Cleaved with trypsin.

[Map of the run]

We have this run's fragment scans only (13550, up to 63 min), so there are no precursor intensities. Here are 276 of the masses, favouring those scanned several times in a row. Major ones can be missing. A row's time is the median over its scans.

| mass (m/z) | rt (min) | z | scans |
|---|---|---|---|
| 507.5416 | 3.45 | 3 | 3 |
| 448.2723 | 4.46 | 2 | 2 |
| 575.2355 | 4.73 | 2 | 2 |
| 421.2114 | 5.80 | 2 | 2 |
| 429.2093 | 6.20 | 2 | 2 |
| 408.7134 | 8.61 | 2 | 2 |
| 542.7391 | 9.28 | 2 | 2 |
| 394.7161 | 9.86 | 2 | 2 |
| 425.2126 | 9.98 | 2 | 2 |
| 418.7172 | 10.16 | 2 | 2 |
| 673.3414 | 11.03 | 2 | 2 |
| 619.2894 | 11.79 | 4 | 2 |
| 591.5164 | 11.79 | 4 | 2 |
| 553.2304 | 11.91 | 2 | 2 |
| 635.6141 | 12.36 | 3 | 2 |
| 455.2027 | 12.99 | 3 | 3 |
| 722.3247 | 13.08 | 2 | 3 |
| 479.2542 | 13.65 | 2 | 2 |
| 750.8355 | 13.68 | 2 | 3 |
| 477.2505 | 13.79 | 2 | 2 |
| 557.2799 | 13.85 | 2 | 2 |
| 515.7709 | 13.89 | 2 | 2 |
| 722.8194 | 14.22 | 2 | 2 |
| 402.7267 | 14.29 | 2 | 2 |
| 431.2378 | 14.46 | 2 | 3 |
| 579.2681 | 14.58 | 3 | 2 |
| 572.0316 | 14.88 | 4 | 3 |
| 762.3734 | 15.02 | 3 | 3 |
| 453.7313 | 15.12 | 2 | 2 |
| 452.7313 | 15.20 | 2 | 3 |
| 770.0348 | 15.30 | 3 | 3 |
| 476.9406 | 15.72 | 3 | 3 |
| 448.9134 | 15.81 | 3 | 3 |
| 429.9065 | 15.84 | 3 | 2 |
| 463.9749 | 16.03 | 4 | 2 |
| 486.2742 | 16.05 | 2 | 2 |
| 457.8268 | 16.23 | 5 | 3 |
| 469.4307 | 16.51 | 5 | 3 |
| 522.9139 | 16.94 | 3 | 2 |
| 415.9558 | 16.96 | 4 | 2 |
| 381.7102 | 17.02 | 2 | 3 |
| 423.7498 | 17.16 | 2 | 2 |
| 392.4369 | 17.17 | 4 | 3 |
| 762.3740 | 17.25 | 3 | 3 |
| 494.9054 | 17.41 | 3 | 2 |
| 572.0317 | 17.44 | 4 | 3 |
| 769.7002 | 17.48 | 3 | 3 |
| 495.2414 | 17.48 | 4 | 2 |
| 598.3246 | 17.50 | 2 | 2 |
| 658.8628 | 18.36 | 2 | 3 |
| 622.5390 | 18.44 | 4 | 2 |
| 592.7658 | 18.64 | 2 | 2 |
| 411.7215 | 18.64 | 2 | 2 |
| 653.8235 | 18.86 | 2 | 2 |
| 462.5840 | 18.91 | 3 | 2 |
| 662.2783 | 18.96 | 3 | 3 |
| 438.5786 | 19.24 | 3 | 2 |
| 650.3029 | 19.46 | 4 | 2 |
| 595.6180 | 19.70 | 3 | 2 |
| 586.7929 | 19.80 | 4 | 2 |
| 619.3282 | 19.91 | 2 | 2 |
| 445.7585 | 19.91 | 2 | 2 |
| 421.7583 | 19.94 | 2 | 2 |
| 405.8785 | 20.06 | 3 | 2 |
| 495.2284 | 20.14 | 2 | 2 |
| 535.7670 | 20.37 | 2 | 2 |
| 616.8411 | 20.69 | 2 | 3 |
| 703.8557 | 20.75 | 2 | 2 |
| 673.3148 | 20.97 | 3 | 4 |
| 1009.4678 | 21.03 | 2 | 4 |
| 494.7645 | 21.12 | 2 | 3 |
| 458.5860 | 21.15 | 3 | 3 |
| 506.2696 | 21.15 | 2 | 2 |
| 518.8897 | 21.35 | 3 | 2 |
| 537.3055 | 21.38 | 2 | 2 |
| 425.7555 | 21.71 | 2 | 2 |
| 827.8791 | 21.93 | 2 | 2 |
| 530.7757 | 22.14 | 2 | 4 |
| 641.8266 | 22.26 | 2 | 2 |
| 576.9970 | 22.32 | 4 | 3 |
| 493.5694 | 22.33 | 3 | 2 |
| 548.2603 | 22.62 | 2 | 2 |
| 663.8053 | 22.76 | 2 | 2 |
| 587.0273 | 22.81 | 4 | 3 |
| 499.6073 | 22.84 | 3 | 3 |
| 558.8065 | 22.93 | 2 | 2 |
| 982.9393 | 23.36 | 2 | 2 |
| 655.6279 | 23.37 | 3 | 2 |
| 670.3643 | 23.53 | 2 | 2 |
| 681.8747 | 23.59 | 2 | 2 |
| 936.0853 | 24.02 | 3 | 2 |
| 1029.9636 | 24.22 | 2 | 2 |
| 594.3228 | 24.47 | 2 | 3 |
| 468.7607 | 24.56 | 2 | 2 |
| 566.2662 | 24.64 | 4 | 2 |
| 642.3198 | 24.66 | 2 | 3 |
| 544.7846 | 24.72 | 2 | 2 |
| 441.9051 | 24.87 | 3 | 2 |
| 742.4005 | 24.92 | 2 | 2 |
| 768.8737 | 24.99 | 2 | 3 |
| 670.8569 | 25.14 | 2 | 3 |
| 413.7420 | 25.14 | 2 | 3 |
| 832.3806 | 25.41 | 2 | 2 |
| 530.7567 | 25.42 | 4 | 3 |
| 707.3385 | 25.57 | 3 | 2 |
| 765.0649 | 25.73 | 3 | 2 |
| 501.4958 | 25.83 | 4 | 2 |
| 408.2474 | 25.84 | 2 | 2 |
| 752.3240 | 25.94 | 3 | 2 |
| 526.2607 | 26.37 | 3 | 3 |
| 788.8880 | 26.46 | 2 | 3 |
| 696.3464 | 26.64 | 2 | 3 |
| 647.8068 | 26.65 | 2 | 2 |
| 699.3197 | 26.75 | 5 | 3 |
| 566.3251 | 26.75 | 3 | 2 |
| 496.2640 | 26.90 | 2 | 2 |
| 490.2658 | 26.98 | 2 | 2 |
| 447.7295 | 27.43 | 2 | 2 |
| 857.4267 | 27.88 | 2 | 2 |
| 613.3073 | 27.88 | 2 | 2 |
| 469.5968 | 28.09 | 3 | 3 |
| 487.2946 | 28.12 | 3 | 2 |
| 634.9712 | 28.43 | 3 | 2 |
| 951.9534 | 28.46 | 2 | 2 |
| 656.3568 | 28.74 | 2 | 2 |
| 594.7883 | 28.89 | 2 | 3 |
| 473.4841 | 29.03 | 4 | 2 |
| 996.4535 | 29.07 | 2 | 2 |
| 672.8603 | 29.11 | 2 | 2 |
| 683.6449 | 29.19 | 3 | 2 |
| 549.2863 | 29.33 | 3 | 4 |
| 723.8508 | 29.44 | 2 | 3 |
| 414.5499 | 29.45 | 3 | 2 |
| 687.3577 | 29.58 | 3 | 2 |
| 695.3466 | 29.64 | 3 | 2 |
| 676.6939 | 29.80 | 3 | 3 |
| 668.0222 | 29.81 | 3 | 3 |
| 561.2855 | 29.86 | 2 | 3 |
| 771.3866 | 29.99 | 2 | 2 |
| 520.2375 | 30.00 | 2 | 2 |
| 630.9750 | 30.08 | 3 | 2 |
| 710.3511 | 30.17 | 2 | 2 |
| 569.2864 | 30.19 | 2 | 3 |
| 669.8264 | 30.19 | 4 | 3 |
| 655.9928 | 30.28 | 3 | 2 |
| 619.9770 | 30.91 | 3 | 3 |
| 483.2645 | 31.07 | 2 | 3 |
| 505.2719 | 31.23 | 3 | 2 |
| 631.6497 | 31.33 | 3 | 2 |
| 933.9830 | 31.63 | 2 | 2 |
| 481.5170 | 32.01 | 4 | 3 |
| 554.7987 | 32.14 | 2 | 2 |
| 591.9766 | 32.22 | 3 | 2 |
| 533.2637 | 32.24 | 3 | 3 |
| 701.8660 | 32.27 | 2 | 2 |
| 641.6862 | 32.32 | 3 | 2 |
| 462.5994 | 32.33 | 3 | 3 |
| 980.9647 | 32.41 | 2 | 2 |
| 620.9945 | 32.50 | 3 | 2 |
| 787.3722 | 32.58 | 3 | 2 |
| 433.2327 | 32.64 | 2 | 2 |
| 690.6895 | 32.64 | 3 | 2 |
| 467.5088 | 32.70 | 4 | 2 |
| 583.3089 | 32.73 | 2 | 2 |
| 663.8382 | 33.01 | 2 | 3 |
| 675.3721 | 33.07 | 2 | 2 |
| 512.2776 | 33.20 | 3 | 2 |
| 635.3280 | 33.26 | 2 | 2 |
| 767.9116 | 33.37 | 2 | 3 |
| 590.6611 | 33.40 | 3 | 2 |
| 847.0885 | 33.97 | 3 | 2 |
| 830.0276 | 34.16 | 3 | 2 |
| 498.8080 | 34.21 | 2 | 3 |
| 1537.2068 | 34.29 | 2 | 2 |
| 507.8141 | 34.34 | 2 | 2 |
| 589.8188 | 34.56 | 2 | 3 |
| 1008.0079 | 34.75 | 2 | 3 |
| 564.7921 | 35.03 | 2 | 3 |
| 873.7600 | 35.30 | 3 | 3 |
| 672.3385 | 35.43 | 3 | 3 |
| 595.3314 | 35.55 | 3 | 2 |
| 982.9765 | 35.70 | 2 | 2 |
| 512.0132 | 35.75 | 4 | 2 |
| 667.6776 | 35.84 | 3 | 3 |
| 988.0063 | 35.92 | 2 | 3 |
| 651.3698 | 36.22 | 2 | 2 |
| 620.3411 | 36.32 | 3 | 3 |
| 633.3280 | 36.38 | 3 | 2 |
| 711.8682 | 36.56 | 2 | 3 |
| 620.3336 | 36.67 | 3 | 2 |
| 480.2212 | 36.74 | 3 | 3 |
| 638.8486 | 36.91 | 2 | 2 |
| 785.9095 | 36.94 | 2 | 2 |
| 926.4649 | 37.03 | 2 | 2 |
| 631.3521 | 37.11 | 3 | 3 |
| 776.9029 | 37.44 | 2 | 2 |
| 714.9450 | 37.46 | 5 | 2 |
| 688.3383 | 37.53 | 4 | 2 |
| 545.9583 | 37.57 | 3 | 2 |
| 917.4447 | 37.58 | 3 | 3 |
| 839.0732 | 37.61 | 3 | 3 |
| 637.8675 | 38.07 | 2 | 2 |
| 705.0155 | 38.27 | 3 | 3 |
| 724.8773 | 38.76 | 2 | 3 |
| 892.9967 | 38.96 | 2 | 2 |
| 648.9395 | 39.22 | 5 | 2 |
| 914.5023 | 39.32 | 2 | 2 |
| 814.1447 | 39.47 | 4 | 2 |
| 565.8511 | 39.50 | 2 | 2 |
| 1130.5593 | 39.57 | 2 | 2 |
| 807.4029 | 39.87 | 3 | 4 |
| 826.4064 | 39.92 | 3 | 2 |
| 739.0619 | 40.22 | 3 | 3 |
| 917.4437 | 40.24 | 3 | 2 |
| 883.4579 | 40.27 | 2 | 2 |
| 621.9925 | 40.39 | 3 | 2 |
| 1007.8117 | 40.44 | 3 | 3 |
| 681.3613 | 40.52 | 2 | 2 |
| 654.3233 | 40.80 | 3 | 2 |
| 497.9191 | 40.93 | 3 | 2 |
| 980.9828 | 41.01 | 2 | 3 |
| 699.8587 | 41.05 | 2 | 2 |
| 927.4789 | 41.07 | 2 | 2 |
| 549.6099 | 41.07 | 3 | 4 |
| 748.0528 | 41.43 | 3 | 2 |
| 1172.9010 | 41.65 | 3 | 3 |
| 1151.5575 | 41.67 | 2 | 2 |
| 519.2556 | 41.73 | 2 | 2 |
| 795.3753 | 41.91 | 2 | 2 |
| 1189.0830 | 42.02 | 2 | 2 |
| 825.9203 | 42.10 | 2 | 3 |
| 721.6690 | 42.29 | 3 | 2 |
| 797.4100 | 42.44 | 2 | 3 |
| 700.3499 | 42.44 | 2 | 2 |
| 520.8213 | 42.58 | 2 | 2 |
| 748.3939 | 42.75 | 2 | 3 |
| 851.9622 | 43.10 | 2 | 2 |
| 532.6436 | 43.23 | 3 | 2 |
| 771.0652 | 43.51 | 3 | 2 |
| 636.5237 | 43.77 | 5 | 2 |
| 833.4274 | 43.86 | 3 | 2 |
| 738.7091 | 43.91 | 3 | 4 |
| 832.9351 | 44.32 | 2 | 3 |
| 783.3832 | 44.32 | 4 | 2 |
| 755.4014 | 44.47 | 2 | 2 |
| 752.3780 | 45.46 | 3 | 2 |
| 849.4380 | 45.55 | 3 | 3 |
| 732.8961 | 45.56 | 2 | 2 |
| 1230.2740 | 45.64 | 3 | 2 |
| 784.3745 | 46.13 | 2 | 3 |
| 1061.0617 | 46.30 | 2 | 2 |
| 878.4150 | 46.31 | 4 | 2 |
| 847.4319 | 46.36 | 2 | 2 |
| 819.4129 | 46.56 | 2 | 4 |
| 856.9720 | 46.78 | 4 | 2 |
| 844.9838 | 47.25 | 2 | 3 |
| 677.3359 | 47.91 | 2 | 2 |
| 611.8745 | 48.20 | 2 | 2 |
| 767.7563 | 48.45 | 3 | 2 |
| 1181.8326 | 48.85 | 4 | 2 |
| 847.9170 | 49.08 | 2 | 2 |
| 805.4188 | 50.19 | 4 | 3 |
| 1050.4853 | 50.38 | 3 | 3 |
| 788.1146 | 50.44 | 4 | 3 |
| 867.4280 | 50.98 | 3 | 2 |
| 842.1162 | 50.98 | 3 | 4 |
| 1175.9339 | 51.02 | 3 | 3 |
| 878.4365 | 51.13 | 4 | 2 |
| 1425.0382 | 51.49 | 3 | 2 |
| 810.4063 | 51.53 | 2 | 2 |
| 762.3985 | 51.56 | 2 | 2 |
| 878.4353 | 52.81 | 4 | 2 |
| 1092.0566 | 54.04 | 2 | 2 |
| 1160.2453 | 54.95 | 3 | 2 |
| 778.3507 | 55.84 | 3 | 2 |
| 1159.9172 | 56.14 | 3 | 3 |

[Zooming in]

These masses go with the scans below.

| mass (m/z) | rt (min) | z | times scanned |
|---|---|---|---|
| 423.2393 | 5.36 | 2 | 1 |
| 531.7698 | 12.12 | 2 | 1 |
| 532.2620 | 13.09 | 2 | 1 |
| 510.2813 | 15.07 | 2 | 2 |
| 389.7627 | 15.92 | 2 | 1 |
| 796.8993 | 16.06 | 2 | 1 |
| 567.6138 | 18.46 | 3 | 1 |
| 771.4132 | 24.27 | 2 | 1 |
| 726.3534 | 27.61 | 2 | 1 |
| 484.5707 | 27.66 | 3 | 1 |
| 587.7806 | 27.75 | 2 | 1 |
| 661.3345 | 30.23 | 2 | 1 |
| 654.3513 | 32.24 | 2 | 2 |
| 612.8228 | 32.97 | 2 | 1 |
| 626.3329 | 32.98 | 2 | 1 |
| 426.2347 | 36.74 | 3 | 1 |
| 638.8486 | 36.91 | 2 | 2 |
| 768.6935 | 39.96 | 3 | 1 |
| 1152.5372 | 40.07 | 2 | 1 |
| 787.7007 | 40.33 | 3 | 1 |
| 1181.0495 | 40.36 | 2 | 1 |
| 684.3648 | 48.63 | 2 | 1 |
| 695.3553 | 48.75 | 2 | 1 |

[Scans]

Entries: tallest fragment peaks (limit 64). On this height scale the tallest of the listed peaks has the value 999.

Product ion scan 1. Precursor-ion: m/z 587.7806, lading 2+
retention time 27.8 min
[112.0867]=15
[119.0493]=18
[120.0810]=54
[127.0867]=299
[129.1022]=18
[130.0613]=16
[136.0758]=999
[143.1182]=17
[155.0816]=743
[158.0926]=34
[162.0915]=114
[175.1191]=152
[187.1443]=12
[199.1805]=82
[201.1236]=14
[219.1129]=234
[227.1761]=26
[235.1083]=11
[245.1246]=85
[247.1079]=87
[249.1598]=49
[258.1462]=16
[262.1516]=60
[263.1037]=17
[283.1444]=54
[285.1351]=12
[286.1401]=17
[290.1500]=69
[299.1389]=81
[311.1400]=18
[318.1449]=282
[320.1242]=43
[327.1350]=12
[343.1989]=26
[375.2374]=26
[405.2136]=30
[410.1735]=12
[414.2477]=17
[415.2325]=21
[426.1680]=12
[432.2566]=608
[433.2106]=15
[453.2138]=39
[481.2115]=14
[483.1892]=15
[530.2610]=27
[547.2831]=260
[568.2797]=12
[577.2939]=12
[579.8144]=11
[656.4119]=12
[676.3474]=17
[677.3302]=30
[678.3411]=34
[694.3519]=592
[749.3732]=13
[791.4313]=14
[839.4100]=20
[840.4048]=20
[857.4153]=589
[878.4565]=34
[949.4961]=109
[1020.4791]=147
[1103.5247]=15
Best hit: (+26)-AGYYFDGISR - 0.85; alternatively something else - 0.15
Peak labels: {"175.12": "y1 +R", "262.15": "y2 +S", "375.24": "y3 +I", "432.26": "y4 +G", "547.28": "y5 +D", "694.35": "y6 +F", "857.42": "y7 +Y", "1020.48": "y8 +Y", "155.08": "b2 +(+26)-AG", "318.14": "b3 +Y", "481.21": "b4 +Y", "158.09": "y1-NH3", "245.12": "y2-NH3", "414.25": "y4-H2O", "415.23": "y4-NH3", "530.26": "y5-NH3", "676.35": "y6-H2O", "677.33": "y6-NH3", "839.41": "y7-H2O", "127.09": "a2", "290.15": "a3", "453.21": "a4", "201.12": "int(IS)", "235.11": "int(FD-CO)", "258.15": "int(GIS)", "263.10": "int(FD)", "283.14": "int(YF-CO)", "286.14": "int(DGI)", "299.14": "int(YY-CO)", "311.14": "int(YF)", "320.12": "int(FDG)", "327.14": "int(YY)", "426.17": "int(YFD)", "433.21": "int(FDGI)", "483.19": "int(YFDG)", "112.09": "imm(R-NH3)", "120.08": "imm(F)", "136.08": "imm(Y)"}

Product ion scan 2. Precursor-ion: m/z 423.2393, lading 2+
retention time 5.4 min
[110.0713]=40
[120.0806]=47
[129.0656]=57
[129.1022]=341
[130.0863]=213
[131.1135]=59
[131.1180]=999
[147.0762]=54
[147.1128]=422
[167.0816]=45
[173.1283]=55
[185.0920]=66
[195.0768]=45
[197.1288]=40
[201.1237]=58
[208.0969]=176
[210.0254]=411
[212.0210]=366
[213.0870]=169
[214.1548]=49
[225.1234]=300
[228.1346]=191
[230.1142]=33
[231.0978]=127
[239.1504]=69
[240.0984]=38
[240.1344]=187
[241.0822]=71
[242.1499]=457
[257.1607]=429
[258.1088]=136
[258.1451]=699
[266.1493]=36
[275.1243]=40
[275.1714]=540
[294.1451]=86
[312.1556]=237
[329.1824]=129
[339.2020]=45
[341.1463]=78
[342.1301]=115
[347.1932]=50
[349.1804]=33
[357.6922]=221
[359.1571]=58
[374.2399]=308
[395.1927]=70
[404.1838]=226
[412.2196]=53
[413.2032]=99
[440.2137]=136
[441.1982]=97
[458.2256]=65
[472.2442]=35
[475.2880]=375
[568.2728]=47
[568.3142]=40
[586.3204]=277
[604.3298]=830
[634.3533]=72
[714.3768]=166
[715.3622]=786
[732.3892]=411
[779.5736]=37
Best hit: LQETVQK - 0.99
Peak labels: {"147.11": "y1 +K", "275.17": "y2 +Q", "374.24": "y3 +V", "475.29": "y4 +T", "604.33": "y5 +E", "732.39": "y6 +Q", "242.15": "b2 +LQ", "472.24": "b4 +ET", "129.10": "y1-H2O", "130.09": "y1-NH3", "257.16": "y2-H2O", "258.15": "y2-NH3", "586.32": "y5-H2O", "714.38": "y6-H2O", "715.36": "y6-NH3", "357.69": "y6-H2O^2", "225.12": "b2-NH3", "214.15": "a2", "173.13": "int(TV-CO)", "201.12": "int(TV)", "213.09": "int(ET-H2O)", "228.13": "int(VQ)", "230.11": "int(QE-CO)", "231.10": "int(ET)", "240.10": "int(QE-H2O)", "258.11": "int(QE)", "329.18": "int(TVQ)", "341.15": "int(QET-H2O)", "359.16": "int(QET)", "458.23": "int(QETV)"}

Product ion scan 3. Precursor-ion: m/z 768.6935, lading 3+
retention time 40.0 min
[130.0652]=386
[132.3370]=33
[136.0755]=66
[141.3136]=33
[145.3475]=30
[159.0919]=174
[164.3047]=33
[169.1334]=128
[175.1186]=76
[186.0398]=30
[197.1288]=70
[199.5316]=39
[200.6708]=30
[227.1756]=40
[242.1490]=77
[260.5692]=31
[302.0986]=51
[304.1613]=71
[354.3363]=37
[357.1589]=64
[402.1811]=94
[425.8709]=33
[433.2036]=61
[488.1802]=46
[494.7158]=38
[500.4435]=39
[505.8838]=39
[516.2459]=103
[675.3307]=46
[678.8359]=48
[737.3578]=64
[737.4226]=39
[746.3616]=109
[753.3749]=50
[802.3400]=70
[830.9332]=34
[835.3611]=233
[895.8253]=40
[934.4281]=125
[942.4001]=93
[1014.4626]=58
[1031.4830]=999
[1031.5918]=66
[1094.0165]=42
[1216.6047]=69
Best hit: IQC(cam)VDGEWTALPVC(cam)IEEER - 0.99
Peak labels: {"175.12": "y1 +R", "304.16": "y2 +E", "433.20": "y3 +E", "675.33": "y5 +IE", "835.36": "y6 +C(cam)", "934.43": "y7 +V", "1031.48": "y8 +P", "516.25": "y8^2", "242.15": "b2 +IQ", "402.18": "b3 +C(cam)", "802.34": "b7", "1014.46": "y8-NH3", "169.13": "int(PV-CO)", "197.13": "int(PV)", "302.10": "int(DGE)", "357.16": "int(PVC(cam))", "488.18": "int(DGEW)", "159.09": "imm(W)"}

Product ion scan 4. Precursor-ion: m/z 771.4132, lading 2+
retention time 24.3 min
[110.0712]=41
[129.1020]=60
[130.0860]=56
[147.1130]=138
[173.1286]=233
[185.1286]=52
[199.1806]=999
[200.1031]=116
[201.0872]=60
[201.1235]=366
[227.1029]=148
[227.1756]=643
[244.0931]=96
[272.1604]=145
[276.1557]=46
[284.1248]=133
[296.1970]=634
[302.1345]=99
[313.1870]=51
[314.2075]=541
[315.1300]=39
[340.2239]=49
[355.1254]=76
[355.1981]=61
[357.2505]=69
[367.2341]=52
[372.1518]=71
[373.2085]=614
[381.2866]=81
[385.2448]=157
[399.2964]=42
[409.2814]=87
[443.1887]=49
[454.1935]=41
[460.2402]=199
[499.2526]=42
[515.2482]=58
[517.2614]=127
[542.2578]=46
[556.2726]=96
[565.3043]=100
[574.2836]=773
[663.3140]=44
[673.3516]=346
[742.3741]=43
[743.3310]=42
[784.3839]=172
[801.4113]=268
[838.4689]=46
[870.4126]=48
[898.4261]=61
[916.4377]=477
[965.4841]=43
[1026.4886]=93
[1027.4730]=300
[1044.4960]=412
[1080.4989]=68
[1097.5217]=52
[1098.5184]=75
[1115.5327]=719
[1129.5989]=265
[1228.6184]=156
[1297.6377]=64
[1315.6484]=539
Best hit: ILSLAQDQVGGSPEK - 0.99
Peak labels: {"147.11": "y1 +K", "276.16": "y2 +E", "373.21": "y3 +P", "460.24": "y4 +S", "517.26": "y5 +G", "574.28": "y6 +G", "673.35": "y7 +V", "801.41": "y8 +Q", "916.44": "y9 +D", "1044.50": "y10 +Q", "1115.53": "y11 +A", "1228.62": "y12 +L", "1315.65": "y13 +S", "227.18": "b2 +IL", "314.21": "b3 +S", "129.10": "y1-H2O", "130.09": "y1-NH3", "355.20": "y3-H2O", "499.25": "y5-H2O", "556.27": "y6-H2O", "784.38": "y8-NH3", "898.43": "y9-H2O", "1026.49": "y10-H2O", "1027.47": "y10-NH3", "1097.52": "y11-H2O", "1297.64": "y13-H2O", "296.20": "b3-H2O", "409.28": "b4-H2O", "199.18": "a2", "173.13": "int(LS-CO)", "185.13": "int(LA)", "200.10": "int(AQ)", "201.12": "int(LS)", "227.10": "int(PE)", "244.09": "int(QD)", "272.16": "int(SLA)", "313.19": "int(LAQ)", "315.13": "int(AQD)", "372.15": "int(QDQ)", "385.24": "int(LSLA)", "443.19": "int(AQDQ)"}

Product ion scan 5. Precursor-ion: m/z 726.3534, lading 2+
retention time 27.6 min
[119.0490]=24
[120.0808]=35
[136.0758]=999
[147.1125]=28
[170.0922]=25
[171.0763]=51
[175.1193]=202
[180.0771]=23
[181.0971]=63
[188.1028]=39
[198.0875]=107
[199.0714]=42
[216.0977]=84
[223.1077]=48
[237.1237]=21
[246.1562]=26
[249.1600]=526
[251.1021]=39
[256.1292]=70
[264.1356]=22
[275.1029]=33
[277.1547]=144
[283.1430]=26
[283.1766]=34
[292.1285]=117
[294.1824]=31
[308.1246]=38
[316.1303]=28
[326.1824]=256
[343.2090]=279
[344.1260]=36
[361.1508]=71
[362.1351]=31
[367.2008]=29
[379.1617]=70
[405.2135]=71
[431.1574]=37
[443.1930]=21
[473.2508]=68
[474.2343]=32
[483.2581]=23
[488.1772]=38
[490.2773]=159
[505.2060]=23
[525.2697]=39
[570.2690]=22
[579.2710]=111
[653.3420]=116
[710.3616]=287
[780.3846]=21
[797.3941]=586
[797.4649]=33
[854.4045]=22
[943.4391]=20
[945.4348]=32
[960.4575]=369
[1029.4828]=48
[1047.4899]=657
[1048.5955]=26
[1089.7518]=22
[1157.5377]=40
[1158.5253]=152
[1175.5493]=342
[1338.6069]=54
Best hit: LYQSYSGYFPAR - 0.99
Peak labels: {"175.12": "y1 +R", "246.16": "y2 +A", "343.21": "y3 +P", "490.28": "y4 +F", "653.34": "y5 +Y", "710.36": "y6 +G", "797.39": "y7 +S", "960.46": "y8 +Y", "1047.49": "y9 +S", "1175.55": "y10 +Q", "1338.61": "y11 +Y", "277.15": "b2 +LY", "405.21": "b3 +Q", "326.18": "y3-NH3", "473.25": "y4-NH3", "943.44": "y8-NH3", "1029.48": "y9-H2O", "1157.54": "y10-H2O", "1158.53": "y10-NH3", "579.27": "y10-H2O^2", "474.23": "b4-H2O", "249.16": "a2", "188.10": "int(QS-CO)", "198.09": "int(QS-H2O)", "216.10": "int(QS)", "223.11": "int(SY-CO)", "251.10": "int(SY)", "264.14": "int(YQ-CO)", "292.13": "int(YQ)", "308.12": "int(YSG)", "361.15": "int(YQS-H2O)", "379.16": "int(YQS)", "120.08": "imm(F)", "136.08": "imm(Y)"}

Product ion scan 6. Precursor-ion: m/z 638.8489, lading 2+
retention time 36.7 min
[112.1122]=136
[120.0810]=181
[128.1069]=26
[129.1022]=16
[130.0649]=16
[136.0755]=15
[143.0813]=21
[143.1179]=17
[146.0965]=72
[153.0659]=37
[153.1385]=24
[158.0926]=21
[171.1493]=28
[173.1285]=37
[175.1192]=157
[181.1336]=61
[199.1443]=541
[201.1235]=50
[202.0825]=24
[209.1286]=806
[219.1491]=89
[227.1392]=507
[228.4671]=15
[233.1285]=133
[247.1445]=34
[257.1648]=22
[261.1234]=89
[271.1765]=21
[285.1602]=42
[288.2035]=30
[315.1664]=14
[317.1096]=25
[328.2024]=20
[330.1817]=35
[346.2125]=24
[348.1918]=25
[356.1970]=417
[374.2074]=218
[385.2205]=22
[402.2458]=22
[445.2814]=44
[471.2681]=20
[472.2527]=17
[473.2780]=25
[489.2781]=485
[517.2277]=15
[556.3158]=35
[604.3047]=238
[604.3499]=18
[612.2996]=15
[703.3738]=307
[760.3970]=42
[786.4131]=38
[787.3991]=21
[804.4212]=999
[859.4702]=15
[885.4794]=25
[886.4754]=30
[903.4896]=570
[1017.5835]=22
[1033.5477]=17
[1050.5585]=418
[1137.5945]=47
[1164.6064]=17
Best hit: (+26)-LSFVTVDSNLR - 0.90
Peak labels: {"175.12": "y1 +R", "288.20": "y2 +L", "402.25": "y3 +N", "489.28": "y4 +S", "604.30": "y5 +D", "703.37": "y6 +V", "804.42": "y7 +T", "903.49": "y8 +V", "1050.56": "y9 +F", "1137.59": "y10 +S", "227.14": "b2 +(+26)-LS", "374.21": "b3 +F", "473.28": "b4 +V", "158.09": "y1-NH3", "271.18": "y2-NH3", "385.22": "y3-NH3", "471.27": "y4-H2O", "472.25": "y4-NH3", "786.41": "y7-H2O", "787.40": "y7-NH3", "885.48": "y8-H2O", "209.13": "b2-H2O", "356.20": "b3-H2O", "556.32": "b5-H2O", "112.11": "a1", "199.14": "a2", "346.21": "a3", "445.28": "a4", "173.13": "int(VT-CO)", "201.12": "int(VT)", "202.08": "int(SN)", "219.15": "int(FV-CO)", "247.14": "int(FV)", "315.17": "int(SNL)", "317.11": "int(DSN)", "330.18": "int(FVT-H2O)", "348.19": "int(FVT)", "120.08": "imm(F)"}

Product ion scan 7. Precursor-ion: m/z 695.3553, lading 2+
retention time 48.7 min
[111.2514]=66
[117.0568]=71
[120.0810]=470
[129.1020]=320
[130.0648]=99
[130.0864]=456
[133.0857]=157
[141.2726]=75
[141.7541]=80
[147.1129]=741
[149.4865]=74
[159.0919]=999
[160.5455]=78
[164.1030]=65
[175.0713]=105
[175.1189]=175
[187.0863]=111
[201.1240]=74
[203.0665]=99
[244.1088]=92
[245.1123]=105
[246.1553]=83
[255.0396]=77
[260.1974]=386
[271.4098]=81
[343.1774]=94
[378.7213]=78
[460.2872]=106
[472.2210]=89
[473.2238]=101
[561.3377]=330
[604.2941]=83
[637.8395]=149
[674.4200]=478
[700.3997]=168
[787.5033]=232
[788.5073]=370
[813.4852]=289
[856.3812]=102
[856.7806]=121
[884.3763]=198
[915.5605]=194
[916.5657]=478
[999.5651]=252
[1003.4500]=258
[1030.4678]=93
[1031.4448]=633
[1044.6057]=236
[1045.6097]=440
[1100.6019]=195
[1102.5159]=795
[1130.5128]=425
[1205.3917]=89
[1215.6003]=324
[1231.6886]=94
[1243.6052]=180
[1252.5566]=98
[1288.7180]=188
Best hit: unknown

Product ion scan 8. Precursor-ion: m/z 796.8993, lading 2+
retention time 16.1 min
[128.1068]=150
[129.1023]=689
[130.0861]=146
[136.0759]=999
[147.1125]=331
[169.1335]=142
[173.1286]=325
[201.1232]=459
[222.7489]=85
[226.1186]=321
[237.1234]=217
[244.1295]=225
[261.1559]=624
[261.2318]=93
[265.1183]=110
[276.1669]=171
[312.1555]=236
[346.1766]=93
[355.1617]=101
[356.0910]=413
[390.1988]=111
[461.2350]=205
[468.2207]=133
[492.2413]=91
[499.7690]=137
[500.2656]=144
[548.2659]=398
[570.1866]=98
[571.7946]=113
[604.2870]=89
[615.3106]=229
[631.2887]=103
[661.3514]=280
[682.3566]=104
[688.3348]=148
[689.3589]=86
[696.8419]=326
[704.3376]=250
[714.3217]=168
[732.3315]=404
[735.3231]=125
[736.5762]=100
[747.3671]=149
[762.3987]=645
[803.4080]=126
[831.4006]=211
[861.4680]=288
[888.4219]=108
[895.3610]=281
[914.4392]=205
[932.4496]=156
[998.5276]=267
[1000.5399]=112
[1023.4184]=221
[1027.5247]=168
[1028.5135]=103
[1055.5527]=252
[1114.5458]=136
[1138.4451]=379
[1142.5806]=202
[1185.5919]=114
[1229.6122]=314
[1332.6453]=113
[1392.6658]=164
Best hit: VTYSSGHVTLSAENK - 0.99
Peak labels: {"147.11": "y1 +K", "261.16": "y2 +N", "390.20": "y3 +E", "461.24": "y4 +A", "548.27": "y5 +S", "661.35": "y6 +L", "762.40": "y7 +T", "861.47": "y8 +V", "998.53": "y9 +H", "499.77": "y9^2", "1055.55": "y10 +G", "1142.58": "y11 +S", "571.79": "y11^2", "1229.61": "y12 +S", "615.31": "y12^2", "1392.67": "y13 +Y", "696.84": "y13^2", "747.37": "y14^2 +T", "201.12": "b2 +VT", "732.33": "b7", "831.40": "b8 +V", "932.45": "b9 +T", "1332.65": "b13", "129.10": "y1-H2O", "130.09": "y1-NH3", "244.13": "y2-NH3", "688.33": "y13-NH3^2", "346.18": "b3-H2O", "714.32": "b7-H2O", "914.44": "b9-H2O", "1027.52": "b10-H2O", "1114.55": "b11-H2O", "1185.59": "b12-H2O", "173.13": "a2", "704.34": "a7", "803.41": "a8", "237.12": "int(TY-CO)", "265.12": "int(TY)", "136.08": "imm(Y)"}

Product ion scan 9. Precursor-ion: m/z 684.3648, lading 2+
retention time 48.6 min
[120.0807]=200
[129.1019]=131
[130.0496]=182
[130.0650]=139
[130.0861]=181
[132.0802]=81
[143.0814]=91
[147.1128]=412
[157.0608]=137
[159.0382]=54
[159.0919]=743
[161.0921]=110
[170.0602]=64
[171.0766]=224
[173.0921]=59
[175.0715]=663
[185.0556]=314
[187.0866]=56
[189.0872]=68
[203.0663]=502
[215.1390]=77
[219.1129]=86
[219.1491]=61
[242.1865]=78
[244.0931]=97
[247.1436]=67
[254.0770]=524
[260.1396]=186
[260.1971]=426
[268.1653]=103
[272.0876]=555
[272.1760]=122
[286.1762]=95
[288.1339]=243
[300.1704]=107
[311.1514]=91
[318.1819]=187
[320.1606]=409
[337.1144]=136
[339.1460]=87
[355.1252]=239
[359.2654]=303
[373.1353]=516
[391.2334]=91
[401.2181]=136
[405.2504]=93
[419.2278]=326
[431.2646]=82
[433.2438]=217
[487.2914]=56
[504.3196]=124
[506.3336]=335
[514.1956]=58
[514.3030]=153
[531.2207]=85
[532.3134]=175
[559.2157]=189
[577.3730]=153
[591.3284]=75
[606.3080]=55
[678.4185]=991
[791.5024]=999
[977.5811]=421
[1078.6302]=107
Best hit: DSSTWLTAFVLK - 0.99
Peak labels: {"147.11": "y1 +K", "260.20": "y2 +L", "359.27": "y3 +V", "506.33": "y4 +F", "577.37": "y5 +A", "678.42": "y6 +T", "791.50": "y7 +L", "977.58": "y8 +W", "1078.63": "y9 +T", "203.07": "b2 +DS", "129.10": "y1-H2O", "130.09": "y1-NH3", "242.19": "y2-H2O", "185.06": "b2-H2O", "272.09": "b3-H2O", "373.14": "b4-H2O", "559.22": "b5-H2O", "175.07": "a2", "161.09": "int(ST-CO)", "171.08": "int(ST-H2O)", "173.09": "int(TA)", "189.09": "int(ST)", "215.14": "int(LT)", "219.11": "int(AF)", "219.15": "int(FV-CO)", "247.14": "int(FV)", "260.14": "int(TW-CO)", "268.17": "int(LTA-H2O)", "272.18": "int(WL-CO)", "286.18": "int(LTA)", "288.13": "int(TW)", "300.17": "int(WL)", "318.18": "int(AFV)", "320.16": "int(TAF)", "401.22": "int(TWL)", "419.23": "int(TAFV)", "431.26": "int(AFVL)", "433.24": "int(LTAF)", "120.08": "imm(F)", "159.09": "imm(W)"}

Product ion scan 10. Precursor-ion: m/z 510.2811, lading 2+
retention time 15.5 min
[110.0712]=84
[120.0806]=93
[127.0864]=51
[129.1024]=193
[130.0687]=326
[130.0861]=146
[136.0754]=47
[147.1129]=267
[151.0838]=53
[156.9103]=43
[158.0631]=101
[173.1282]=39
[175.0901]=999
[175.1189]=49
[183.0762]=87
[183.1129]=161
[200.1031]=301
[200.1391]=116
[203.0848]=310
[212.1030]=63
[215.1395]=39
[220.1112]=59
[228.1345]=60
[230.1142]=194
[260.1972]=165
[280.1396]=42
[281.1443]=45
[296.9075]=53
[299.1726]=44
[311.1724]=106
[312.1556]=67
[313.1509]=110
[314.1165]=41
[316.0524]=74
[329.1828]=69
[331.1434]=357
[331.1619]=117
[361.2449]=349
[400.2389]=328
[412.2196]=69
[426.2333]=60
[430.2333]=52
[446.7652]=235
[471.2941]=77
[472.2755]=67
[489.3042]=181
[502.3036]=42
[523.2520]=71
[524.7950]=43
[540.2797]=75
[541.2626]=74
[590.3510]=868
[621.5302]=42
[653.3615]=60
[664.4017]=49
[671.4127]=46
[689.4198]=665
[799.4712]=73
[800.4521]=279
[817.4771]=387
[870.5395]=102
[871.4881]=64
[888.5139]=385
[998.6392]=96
Best hit: MAQVTQTLK - 0.99
Peak labels: {"147.11": "y1 +K", "260.20": "y2 +L", "361.24": "y3 +T", "489.30": "y4 +Q", "590.35": "y5 +T", "689.42": "y6 +V", "817.48": "y7 +Q", "888.51": "y8 +A", "203.08": "b2 +MA", "331.14": "b3 +Q", "129.10": "y1-H2O", "130.09": "y1-NH3", "471.29": "y4-H2O", "472.28": "y4-NH3", "671.41": "y6-H2O", "799.47": "y7-H2O", "800.45": "y7-NH3", "400.24": "y7-H2O^2", "871.49": "y8-NH3", "314.12": "b3-NH3", "175.09": "a2", "200.10": "int(AQ)", "200.14": "int(QV-CO)", "212.10": "int(TQ-H2O)", "215.14": "int(TL)", "228.13": "int(QV)", "230.11": "int(TQ)", "299.17": "int(AQV)", "311.17": "int(QVT-H2O)", "313.15": "int(TQT-H2O)", "329.18": "int(QVT)", "331.16": "int(TQT)", "430.23": "int(VTQT)"}

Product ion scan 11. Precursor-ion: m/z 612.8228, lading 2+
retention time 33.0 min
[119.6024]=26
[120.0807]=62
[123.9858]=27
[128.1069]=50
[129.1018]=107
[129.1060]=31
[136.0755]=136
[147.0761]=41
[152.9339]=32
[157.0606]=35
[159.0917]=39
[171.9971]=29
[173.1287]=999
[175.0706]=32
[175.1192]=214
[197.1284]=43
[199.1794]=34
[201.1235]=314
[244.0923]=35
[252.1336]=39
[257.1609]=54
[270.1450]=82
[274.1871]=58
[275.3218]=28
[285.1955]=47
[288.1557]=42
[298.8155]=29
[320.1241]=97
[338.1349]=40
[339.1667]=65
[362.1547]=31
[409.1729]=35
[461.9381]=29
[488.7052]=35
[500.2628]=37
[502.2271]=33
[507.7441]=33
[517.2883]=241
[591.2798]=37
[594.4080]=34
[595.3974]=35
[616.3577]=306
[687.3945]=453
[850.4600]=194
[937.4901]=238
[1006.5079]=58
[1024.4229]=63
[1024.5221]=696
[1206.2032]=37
Best hit: SLSSYAVGWVR - 0.99
Peak labels: {"175.12": "y1 +R", "274.19": "y2 +V", "517.29": "y4 +GW", "616.36": "y5 +V", "687.39": "y6 +A", "850.46": "y7 +Y", "937.49": "y8 +S", "1024.52": "y9 +S", "201.12": "b2 +SL", "288.16": "b3 +S", "257.16": "y2-NH3", "500.26": "y4-NH3", "1006.51": "y9-H2O", "270.15": "b3-H2O", "591.28": "b6-H2O", "173.13": "a2", "147.08": "int(SS-CO)", "157.06": "int(SS-H2O)", "175.07": "int(SS)", "320.12": "int(SSY-H2O)", "338.13": "int(SSY)", "409.17": "int(SSYA)", "136.08": "imm(Y)", "159.09": "imm(W)"}

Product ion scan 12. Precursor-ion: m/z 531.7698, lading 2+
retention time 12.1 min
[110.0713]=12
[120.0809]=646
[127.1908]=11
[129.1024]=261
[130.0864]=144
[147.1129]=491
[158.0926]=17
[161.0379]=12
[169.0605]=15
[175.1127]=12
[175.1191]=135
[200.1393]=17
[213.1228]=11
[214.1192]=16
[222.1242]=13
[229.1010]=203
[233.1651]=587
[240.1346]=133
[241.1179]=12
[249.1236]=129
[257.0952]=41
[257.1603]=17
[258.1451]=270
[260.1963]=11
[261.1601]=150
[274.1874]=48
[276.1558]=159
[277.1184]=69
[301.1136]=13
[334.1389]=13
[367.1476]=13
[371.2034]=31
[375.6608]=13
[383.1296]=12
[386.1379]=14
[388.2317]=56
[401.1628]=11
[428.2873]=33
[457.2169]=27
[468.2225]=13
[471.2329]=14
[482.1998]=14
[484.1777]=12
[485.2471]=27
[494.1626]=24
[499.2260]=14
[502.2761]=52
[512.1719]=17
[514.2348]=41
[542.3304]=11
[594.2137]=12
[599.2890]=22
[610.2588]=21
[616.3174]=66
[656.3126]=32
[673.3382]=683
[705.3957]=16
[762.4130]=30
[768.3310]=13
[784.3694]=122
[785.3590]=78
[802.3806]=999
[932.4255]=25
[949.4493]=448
Best hit: IFEGNNNVR - 0.99
Peak labels: {"175.12": "y1 +R", "274.19": "y2 +V", "388.23": "y3 +N", "502.28": "y4 +N", "616.32": "y5 +N", "673.34": "y6 +G", "802.38": "y7 +E", "949.45": "y8 +F", "261.16": "b2 +IF", "158.09": "y1-NH3", "257.16": "y2-NH3", "371.20": "y3-NH3", "485.25": "y4-NH3", "599.29": "y5-NH3", "656.31": "y6-NH3", "784.37": "y7-H2O", "785.36": "y7-NH3", "932.43": "y8-NH3", "233.17": "a2", "214.12": "int(NV)", "249.12": "int(FE-CO)", "277.12": "int(FE)", "301.11": "int(EGN)", "334.14": "int(FEG)", "120.08": "imm(F)"}

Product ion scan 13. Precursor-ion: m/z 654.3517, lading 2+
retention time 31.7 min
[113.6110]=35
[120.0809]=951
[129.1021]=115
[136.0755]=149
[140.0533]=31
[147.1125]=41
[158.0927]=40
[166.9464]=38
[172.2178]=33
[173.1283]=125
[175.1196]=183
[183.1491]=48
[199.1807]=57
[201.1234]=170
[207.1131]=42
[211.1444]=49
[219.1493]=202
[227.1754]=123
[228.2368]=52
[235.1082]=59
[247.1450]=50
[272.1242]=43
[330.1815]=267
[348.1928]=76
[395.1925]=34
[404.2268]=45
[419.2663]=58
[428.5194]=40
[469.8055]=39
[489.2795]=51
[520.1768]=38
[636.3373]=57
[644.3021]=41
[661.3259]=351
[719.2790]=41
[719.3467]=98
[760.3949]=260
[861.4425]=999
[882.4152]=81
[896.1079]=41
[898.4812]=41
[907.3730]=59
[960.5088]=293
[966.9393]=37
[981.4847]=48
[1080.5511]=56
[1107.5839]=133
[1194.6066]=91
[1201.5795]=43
Best hit: LSFVTVD(cam)SNLR - 0.90
Peak labels: {"175.12": "y1 +R", "489.28": "y4 +SNL", "661.33": "y5 +D(cam)", "760.39": "y6 +V", "861.44": "y7 +T", "960.51": "y8 +V", "1107.58": "y9 +F", "1194.61": "y10 +S", "201.12": "b2 +LS", "348.19": "b3 +F", "158.09": "y1-NH3", "644.30": "y5-NH3", "330.18": "b3-H2O", "173.13": "a2", "207.11": "int(SF-CO)", "219.15": "int(FV-CO)", "235.11": "int(SF)", "247.15": "int(FV)", "272.12": "int(VD(cam))", "120.08": "imm(F)"}

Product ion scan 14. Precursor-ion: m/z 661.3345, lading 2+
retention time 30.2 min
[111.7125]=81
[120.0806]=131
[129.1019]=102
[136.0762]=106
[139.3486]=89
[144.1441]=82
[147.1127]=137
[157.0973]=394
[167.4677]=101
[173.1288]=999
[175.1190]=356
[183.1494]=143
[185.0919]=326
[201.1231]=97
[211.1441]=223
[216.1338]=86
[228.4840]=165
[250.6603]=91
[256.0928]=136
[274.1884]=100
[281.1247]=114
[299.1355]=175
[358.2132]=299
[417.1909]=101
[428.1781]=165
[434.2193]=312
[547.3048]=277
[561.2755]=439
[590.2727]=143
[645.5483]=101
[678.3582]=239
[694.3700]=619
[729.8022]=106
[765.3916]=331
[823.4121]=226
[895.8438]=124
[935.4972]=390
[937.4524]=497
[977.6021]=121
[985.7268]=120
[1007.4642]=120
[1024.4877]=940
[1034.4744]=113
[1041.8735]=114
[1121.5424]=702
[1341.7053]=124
Best hit: SIPSNEFLC(cam)VR - 0.99
Peak labels: {"175.12": "y1 +R", "274.19": "y2 +V", "434.22": "y3 +C(cam)", "547.30": "y4 +L", "694.37": "y5 +F", "823.41": "y6 +E", "937.45": "y7 +N", "1024.49": "y8 +S", "1121.54": "y9 +P", "561.28": "y9^2", "201.12": "b2 +SI", "417.19": "y3-NH3", "1007.46": "y8-NH3", "173.13": "a2", "157.10": "int(PS-CO)", "183.15": "int(IP-CO)", "185.09": "int(PS)", "211.14": "int(IP)", "281.12": "int(PSN-H2O)", "299.14": "int(PSN)", "428.18": "int(PSNE)", "120.08": "imm(F)"}

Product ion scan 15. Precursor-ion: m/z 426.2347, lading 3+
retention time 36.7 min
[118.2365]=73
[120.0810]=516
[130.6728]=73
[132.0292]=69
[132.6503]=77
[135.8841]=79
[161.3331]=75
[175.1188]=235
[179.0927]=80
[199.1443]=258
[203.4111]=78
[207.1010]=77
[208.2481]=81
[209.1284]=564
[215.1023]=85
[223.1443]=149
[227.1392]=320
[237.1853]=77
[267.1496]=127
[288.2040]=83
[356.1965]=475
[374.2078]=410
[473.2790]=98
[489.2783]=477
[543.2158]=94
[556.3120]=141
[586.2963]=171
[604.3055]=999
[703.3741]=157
The same neutral mass as scan 6, in a different charge state and at about the same time. The peaks in common include that scan's b2, b3, b4, y1, y2, y4, y5 and y6.
Best hit: (+26)-LSFVTVDSNLR - 0.90
Peak labels: {"175.12": "y1 +R", "288.20": "y2 +L", "489.28": "y4 +SN", "604.31": "y5 +D", "703.37": "y6 +V", "227.14": "b2 +(+26)-LS", "374.21": "b3 +F", "473.28": "b4 +V", "586.30": "y5-H2O", "209.13": "b2-H2O", "356.20": "b3-H2O", "556.31": "b5-H2O", "199.14": "a2", "215.10": "int(VD)", "120.08": "imm(F)"}

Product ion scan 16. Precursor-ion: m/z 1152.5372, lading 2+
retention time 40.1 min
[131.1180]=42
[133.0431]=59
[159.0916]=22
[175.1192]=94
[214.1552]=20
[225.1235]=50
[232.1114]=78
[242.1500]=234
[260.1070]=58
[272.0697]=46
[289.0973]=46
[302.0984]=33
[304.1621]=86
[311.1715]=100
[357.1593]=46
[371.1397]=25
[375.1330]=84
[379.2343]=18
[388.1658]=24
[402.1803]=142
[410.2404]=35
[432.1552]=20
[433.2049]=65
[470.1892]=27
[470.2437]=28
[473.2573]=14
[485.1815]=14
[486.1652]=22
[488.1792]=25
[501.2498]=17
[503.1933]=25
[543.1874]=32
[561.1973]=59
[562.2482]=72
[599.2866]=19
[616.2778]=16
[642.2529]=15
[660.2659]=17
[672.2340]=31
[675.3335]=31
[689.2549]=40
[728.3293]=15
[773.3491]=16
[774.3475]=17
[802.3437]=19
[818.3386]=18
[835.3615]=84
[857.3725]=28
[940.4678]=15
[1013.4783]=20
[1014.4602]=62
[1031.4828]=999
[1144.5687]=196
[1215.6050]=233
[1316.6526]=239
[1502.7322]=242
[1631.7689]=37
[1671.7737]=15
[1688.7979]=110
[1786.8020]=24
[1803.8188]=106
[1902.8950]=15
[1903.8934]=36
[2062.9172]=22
The same neutral mass as scan 3, at another charge and at about the same time. The peaks in common include that scan's b3, b7, y1, y2, y3, y5, y6 and y8.
Best hit: IQC(cam)VDGEWTALPVC(cam)IEEER - 0.99
Peak labels: {"175.12": "y1 +R", "304.16": "y2 +E", "433.20": "y3 +E", "562.25": "y4 +E", "675.33": "y5 +I", "835.36": "y6 +C(cam)", "1031.48": "y8 +PV", "1144.57": "y9 +L", "1215.61": "y10 +A", "1316.65": "y11 +T", "1502.73": "y12 +W", "1631.77": "y13 +E", "1688.80": "y14 +G", "1803.82": "y15 +D", "1902.90": "y16 +V", "2062.92": "y17 +C(cam)", "242.15": "b2 +IQ", "402.18": "b3 +C(cam)", "501.25": "b4 +V", "616.28": "b5 +D", "802.34": "b7 +GE", "818.34": "y6-NH3", "1013.48": "y8-H2O", "1014.46": "y8-NH3", "1671.77": "y14-NH3", "1786.80": "y15-NH3", "225.12": "b2-NH3", "214.16": "a2", "473.26": "a4", "774.35": "a7", "232.11": "int(C(cam)V-CO)", "260.11": "int(C(cam)V)", "289.10": "int(QC(cam))", "302.10": "int(DGE)", "357.16": "int(PVC(cam))", "375.13": "int(C(cam)VD)", "388.17": "int(QC(cam)V)", "432.16": "int(C(cam)VDG)", "470.24": "int(LPVC(cam))", "488.18": "int(DGEW)", "503.19": "int(QC(cam)VD)", "599.29": "int(PVC(cam)IE)", "728.33": "int(PVC(cam)IEE)", "133.04": "imm(C(cam))", "159.09": "imm(W)"}

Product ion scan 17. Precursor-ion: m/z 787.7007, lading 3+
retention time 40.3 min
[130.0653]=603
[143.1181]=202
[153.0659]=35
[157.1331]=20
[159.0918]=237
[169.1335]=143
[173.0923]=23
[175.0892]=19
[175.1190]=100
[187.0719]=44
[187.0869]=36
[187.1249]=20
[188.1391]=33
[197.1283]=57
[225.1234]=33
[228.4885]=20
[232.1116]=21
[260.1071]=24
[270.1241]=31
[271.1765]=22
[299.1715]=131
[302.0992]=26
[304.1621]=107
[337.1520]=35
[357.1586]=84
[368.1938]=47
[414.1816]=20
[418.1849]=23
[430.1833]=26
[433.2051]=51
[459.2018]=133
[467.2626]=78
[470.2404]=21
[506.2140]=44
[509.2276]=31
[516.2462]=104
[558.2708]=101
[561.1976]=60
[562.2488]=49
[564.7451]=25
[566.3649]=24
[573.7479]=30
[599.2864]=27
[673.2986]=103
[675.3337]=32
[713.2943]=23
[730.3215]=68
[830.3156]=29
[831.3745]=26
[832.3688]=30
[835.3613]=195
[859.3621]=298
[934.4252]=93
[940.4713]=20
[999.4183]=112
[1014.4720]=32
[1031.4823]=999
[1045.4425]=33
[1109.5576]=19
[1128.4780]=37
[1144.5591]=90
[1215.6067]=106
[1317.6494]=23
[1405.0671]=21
Relative to scan 16, this peptide measures about 57.02 Da heavier. Recurring here: that scan's y2, y3, y4, y5, y6, y8, y9 and y10. Shifted by that mass: that scan's b2 to 299.17, b3 to 459.20, b4 to 558.27, b5 to 673.30, b7 to 859.36.
Best hit: (cam)-IQC(cam)VDGEWTALPVC(cam)IEEER - 0.75; alternatively something else - 0.25
Peak labels: {"175.12": "y1 +R", "304.16": "y2 +E", "433.21": "y3 +E", "562.25": "y4 +E", "675.33": "y5 +I", "835.36": "y6 +C(cam)", "418.18": "y6^2", "934.43": "y7 +V", "1031.48": "y8 +P", "516.25": "y8^2", "1144.56": "y9 +L", "1215.61": "y10 +A", "299.17": "b2 +(cam)-IQ", "459.20": "b3 +C(cam)", "558.27": "b4 +V", "673.30": "b5 +D", "730.32": "b6 +G", "859.36": "b7 +E", "1045.44": "b8 +W", "713.29": "b6-NH3", "1128.48": "b9-H2O", "143.12": "a1", "271.18": "a2", "169.13": "int(PV-CO)", "173.09": "int(TA)", "187.07": "int(GE)", "197.13": "int(PV)", "232.11": "int(C(cam)V-CO)", "260.11": "int(C(cam)V)", "302.10": "int(DGE)", "357.16": "int(PVC(cam))", "470.24": "int(LPVC(cam))", "599.29": "int(PVC(cam)IE)", "159.09": "imm(W)"}

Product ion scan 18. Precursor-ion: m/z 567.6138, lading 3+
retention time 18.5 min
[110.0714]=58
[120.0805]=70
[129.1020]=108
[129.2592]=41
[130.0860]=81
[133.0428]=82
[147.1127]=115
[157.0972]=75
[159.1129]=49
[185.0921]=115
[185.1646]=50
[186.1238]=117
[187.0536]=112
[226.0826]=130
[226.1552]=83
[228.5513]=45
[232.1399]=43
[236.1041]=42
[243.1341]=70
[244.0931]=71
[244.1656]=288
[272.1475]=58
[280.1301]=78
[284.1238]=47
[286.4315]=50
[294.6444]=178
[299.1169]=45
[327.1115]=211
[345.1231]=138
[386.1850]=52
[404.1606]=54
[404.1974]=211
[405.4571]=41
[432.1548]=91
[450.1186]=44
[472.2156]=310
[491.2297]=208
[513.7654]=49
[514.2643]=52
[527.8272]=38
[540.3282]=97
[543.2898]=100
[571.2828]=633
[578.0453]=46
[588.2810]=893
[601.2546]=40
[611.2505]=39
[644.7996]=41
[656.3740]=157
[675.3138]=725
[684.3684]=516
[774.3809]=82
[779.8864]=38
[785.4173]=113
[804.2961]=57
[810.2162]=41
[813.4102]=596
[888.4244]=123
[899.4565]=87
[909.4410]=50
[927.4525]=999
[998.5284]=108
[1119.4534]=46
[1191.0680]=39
Best hit: ARDEVLENVSPSC(cam)PK - 0.99
Peak labels: {"147.11": "y1 +K", "244.17": "y2 +P", "404.20": "y3 +C(cam)", "491.23": "y4 +S", "588.28": "y5 +P", "294.64": "y5^2", "675.31": "y6 +S", "774.38": "y7 +V", "888.42": "y8 +N", "472.22": "b4", "571.28": "b5 +V", "684.37": "b6 +L", "813.41": "b7 +E", "927.45": "b8 +N", "513.77": "b9^2 +V", "129.10": "y1-H2O", "130.09": "y1-NH3", "226.16": "y2-H2O", "386.19": "y3-H2O", "909.44": "b8-H2O", "543.29": "a5", "656.37": "a6", "785.42": "a7", "899.46": "a8", "157.10": "int(SP-CO)", "185.09": "int(SP)", "226.08": "int(EN-H2O)", "243.13": "int(LE)", "244.09": "int(EN)", "327.11": "int(PSC(cam)-H2O)", "345.12": "int(PSC(cam))", "432.15": "int(SPSC(cam))", "133.04": "imm(C(cam))", "514.26": "b9^2+i"}

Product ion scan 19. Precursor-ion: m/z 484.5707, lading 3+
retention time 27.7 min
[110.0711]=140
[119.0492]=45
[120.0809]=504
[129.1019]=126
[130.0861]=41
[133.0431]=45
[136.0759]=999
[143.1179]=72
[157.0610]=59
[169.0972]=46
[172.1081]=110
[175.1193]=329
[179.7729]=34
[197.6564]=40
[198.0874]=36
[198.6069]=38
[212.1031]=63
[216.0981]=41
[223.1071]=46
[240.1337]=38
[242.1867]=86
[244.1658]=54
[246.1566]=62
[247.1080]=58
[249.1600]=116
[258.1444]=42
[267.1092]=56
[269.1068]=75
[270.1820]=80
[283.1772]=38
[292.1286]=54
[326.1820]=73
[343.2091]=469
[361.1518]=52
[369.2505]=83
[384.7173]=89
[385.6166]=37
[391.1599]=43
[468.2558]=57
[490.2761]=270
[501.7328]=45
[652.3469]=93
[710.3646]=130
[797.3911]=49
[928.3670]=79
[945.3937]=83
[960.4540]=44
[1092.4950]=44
The same neutral mass as scan 5, at another charge and at about the same time. Recurring here: scan 5's y1, y2, y3, y4, y6, y7 and y8.
Best hit: LYQSYSGYFPAR - 0.99
Peak labels: {"175.12": "y1 +R", "246.16": "y2 +A", "343.21": "y3 +P", "172.11": "y3^2", "490.28": "y4 +F", "710.36": "y6 +GY", "797.39": "y7 +S", "960.45": "y8 +Y", "326.18": "y3-NH3", "945.39": "b8-NH3", "249.16": "a2", "169.10": "int(PA)", "198.09": "int(QS-H2O)", "216.10": "int(QS)", "292.13": "int(YQ)", "120.08": "imm(F)", "136.08": "imm(Y)"}

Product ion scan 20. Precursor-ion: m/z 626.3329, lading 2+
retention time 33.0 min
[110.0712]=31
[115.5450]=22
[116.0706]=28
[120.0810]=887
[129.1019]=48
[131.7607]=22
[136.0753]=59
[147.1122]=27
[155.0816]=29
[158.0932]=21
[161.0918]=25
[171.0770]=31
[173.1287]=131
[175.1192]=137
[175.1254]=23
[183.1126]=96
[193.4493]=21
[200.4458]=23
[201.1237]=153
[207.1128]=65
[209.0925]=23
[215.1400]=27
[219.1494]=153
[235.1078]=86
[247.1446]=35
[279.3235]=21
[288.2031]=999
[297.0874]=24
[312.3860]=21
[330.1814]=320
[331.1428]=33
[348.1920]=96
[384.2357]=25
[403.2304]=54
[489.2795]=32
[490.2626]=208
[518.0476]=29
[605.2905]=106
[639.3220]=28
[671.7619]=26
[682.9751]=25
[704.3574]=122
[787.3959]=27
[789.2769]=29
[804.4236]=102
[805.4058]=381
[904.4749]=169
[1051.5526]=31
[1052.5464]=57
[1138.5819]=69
Relative to scan 13, this peptide measures about 56.04 Da lighter. Shared peaks include that scan's b2, b3 and y1. Shifted by that mass: scan 13's y5 to 605.29, y6 to 704.36, y7 to 805.41, y8 to 904.47, y9 to 1051.55.
Best hit: LSFVTVDSN(deam)LR - 0.99
Peak labels: {"175.12": "y1 +R", "288.20": "y2 +L", "403.23": "y3 +N(deam)", "490.26": "y4 +S", "605.29": "y5 +D", "704.36": "y6 +V", "805.41": "y7 +T", "904.47": "y8 +V", "1051.55": "y9 +F", "1138.58": "y10 +S", "201.12": "b2 +LS", "348.19": "b3 +F", "158.09": "y1-NH3", "787.40": "y7-H2O", "183.11": "b2-H2O", "330.18": "b3-H2O", "173.13": "a2", "207.11": "int(SF-CO)", "219.15": "int(FV-CO)", "235.11": "int(SF)", "247.14": "int(FV)", "120.08": "imm(F)"}

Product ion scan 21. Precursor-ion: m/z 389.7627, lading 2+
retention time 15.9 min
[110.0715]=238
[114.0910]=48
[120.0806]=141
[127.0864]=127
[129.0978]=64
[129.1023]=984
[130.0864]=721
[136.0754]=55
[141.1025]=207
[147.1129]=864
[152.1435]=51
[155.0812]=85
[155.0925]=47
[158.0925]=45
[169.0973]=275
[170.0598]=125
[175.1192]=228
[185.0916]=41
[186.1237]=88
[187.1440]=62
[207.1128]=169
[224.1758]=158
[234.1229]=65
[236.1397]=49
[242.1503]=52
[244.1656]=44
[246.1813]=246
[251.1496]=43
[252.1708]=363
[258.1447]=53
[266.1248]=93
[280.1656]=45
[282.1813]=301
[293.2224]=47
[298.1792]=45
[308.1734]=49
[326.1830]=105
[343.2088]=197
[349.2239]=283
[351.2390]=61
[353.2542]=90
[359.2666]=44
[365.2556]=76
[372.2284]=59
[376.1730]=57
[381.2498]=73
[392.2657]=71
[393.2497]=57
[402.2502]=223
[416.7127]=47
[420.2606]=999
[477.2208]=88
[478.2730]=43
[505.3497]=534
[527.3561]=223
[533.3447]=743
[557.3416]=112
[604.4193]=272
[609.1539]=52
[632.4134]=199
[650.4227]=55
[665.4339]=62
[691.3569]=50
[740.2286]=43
Best hit: KPPPLVK - 0.85; alternatively something else - 0.15
Peak labels: {"147.11": "y1 +K", "246.18": "y2 +V", "359.27": "y3 +L", "650.42": "y6 +PPP", "420.26": "b4", "533.34": "b5 +L", "632.41": "b6 +V", "129.10": "y1-H2O", "130.09": "y1-NH3", "402.25": "b4-H2O", "392.27": "a4", "505.35": "a5", "604.42": "a6", "381.25": "p-NH3^2"}

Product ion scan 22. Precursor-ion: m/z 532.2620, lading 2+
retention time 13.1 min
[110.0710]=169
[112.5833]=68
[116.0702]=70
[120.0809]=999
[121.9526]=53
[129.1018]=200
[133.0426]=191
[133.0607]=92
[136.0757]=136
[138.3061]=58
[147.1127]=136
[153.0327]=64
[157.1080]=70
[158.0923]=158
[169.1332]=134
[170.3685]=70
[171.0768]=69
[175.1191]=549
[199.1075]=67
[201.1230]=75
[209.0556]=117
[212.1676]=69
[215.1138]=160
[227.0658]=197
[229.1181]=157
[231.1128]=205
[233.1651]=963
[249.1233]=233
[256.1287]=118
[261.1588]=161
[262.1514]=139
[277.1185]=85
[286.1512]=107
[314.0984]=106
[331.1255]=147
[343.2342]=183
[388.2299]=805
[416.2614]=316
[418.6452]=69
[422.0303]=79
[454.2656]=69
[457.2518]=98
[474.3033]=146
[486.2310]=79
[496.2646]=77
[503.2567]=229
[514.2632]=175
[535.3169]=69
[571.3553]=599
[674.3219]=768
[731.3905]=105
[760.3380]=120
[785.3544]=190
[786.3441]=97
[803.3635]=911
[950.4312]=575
Against scan 12, this peptide measures about 0.98 Da heavier. Recurring here: that scan's b2, y1 and y3. Shifted by that mass: scan 12's y4 to 503.26, y6 to 674.32, y7 to 803.36, y8 to 950.43.
Best hit: IFEGNN(deam)NVR - 0.98
Peak labels: {"175.12": "y1 +R", "388.23": "y3 +NV", "503.26": "y4 +N(deam)", "674.32": "y6 +GN", "803.36": "y7 +E", "950.43": "y8 +F", "261.16": "b2 +IF", "157.11": "y1-H2O", "158.09": "y1-NH3", "486.23": "y4-NH3", "785.35": "y7-H2O", "786.34": "y7-NH3", "233.17": "a2", "249.12": "int(FE-CO)", "277.12": "int(FE)", "120.08": "imm(F)"}

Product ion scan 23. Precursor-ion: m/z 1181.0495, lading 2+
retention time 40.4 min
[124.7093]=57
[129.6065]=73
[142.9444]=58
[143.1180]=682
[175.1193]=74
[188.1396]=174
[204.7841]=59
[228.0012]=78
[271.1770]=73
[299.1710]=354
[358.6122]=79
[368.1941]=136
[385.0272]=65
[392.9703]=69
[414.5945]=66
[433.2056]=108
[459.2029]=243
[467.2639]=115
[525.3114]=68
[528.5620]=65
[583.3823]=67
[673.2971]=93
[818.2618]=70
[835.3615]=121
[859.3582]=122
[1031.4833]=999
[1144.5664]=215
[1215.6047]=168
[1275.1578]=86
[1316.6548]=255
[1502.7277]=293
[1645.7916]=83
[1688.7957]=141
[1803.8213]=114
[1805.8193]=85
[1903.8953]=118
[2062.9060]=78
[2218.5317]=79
Compared with scan 16, the neutral mass is about 57.02 Da heavier. The peaks in common include scan 16's y8, y9, y10, y11, y12, y14, y15 and y17. Shifted by that mass: scan 16's b2 to 299.17, b3 to 459.20, b5 to 673.30, b7 to 859.36.
Best hit: (cam)-IQC(cam)VDGEWTALPVC(cam)IEEER - 0.70; alternatively something else - 0.30
Peak labels: {"175.12": "y1 +R", "433.21": "y3 +EE", "835.36": "y6 +C(cam)IE", "1031.48": "y8 +PV", "1144.57": "y9 +L", "1215.60": "y10 +A", "1316.65": "y11 +T", "1502.73": "y12 +W", "1688.80": "y14 +GE", "1803.82": "y15 +D", "2062.91": "y17 +C(cam)V", "299.17": "b2 +(cam)-IQ", "459.20": "b3 +C(cam)", "673.30": "b5 +VD", "859.36": "b7 +GE", "143.12": "a1", "271.18": "a2"}

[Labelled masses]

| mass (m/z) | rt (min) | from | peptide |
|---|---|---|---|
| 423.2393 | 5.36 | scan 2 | LQETVQK |
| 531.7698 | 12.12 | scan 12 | IFEGNNNVR |
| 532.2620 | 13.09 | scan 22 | IFEGNN(deam)NVR |
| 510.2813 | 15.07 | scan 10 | MAQVTQTLK |
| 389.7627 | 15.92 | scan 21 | KPPPLVK |
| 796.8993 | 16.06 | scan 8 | VTYSSGHVTLSAENK |
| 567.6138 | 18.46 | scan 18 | ARDEVLENVSPSC(cam)PK |
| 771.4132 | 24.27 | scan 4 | ILSLAQDQVGGSPEK |
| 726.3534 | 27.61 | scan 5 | LYQSYSGYFPAR |
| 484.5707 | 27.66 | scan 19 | LYQSYSGYFPAR |
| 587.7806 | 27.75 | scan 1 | (+26)-AGYYFDGISR |
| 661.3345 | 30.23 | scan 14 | SIPSNEFLC(cam)VR |
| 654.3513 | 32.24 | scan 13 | LSFVTVD(cam)SNLR |
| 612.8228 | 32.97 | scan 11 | SLSSYAVGWVR |
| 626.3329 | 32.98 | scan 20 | LSFVTVDSN(deam)LR |
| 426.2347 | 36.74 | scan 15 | (+26)-LSFVTVDSNLR |
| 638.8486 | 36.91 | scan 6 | (+26)-LSFVTVDSNLR |
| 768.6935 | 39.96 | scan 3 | IQC(cam)VDGEWTALPVC(cam)IEEER |
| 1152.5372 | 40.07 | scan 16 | IQC(cam)VDGEWTALPVC(cam)IEEER |
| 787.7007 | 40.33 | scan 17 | (cam)-IQC(cam)VDGEWTALPVC(cam)IEEER (uncertain) |
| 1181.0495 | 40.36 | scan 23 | (cam)-IQC(cam)VDGEWTALPVC(cam)IEEER (uncertain) |
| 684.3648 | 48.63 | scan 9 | DSSTWLTAFVLK |
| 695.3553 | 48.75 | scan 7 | no label |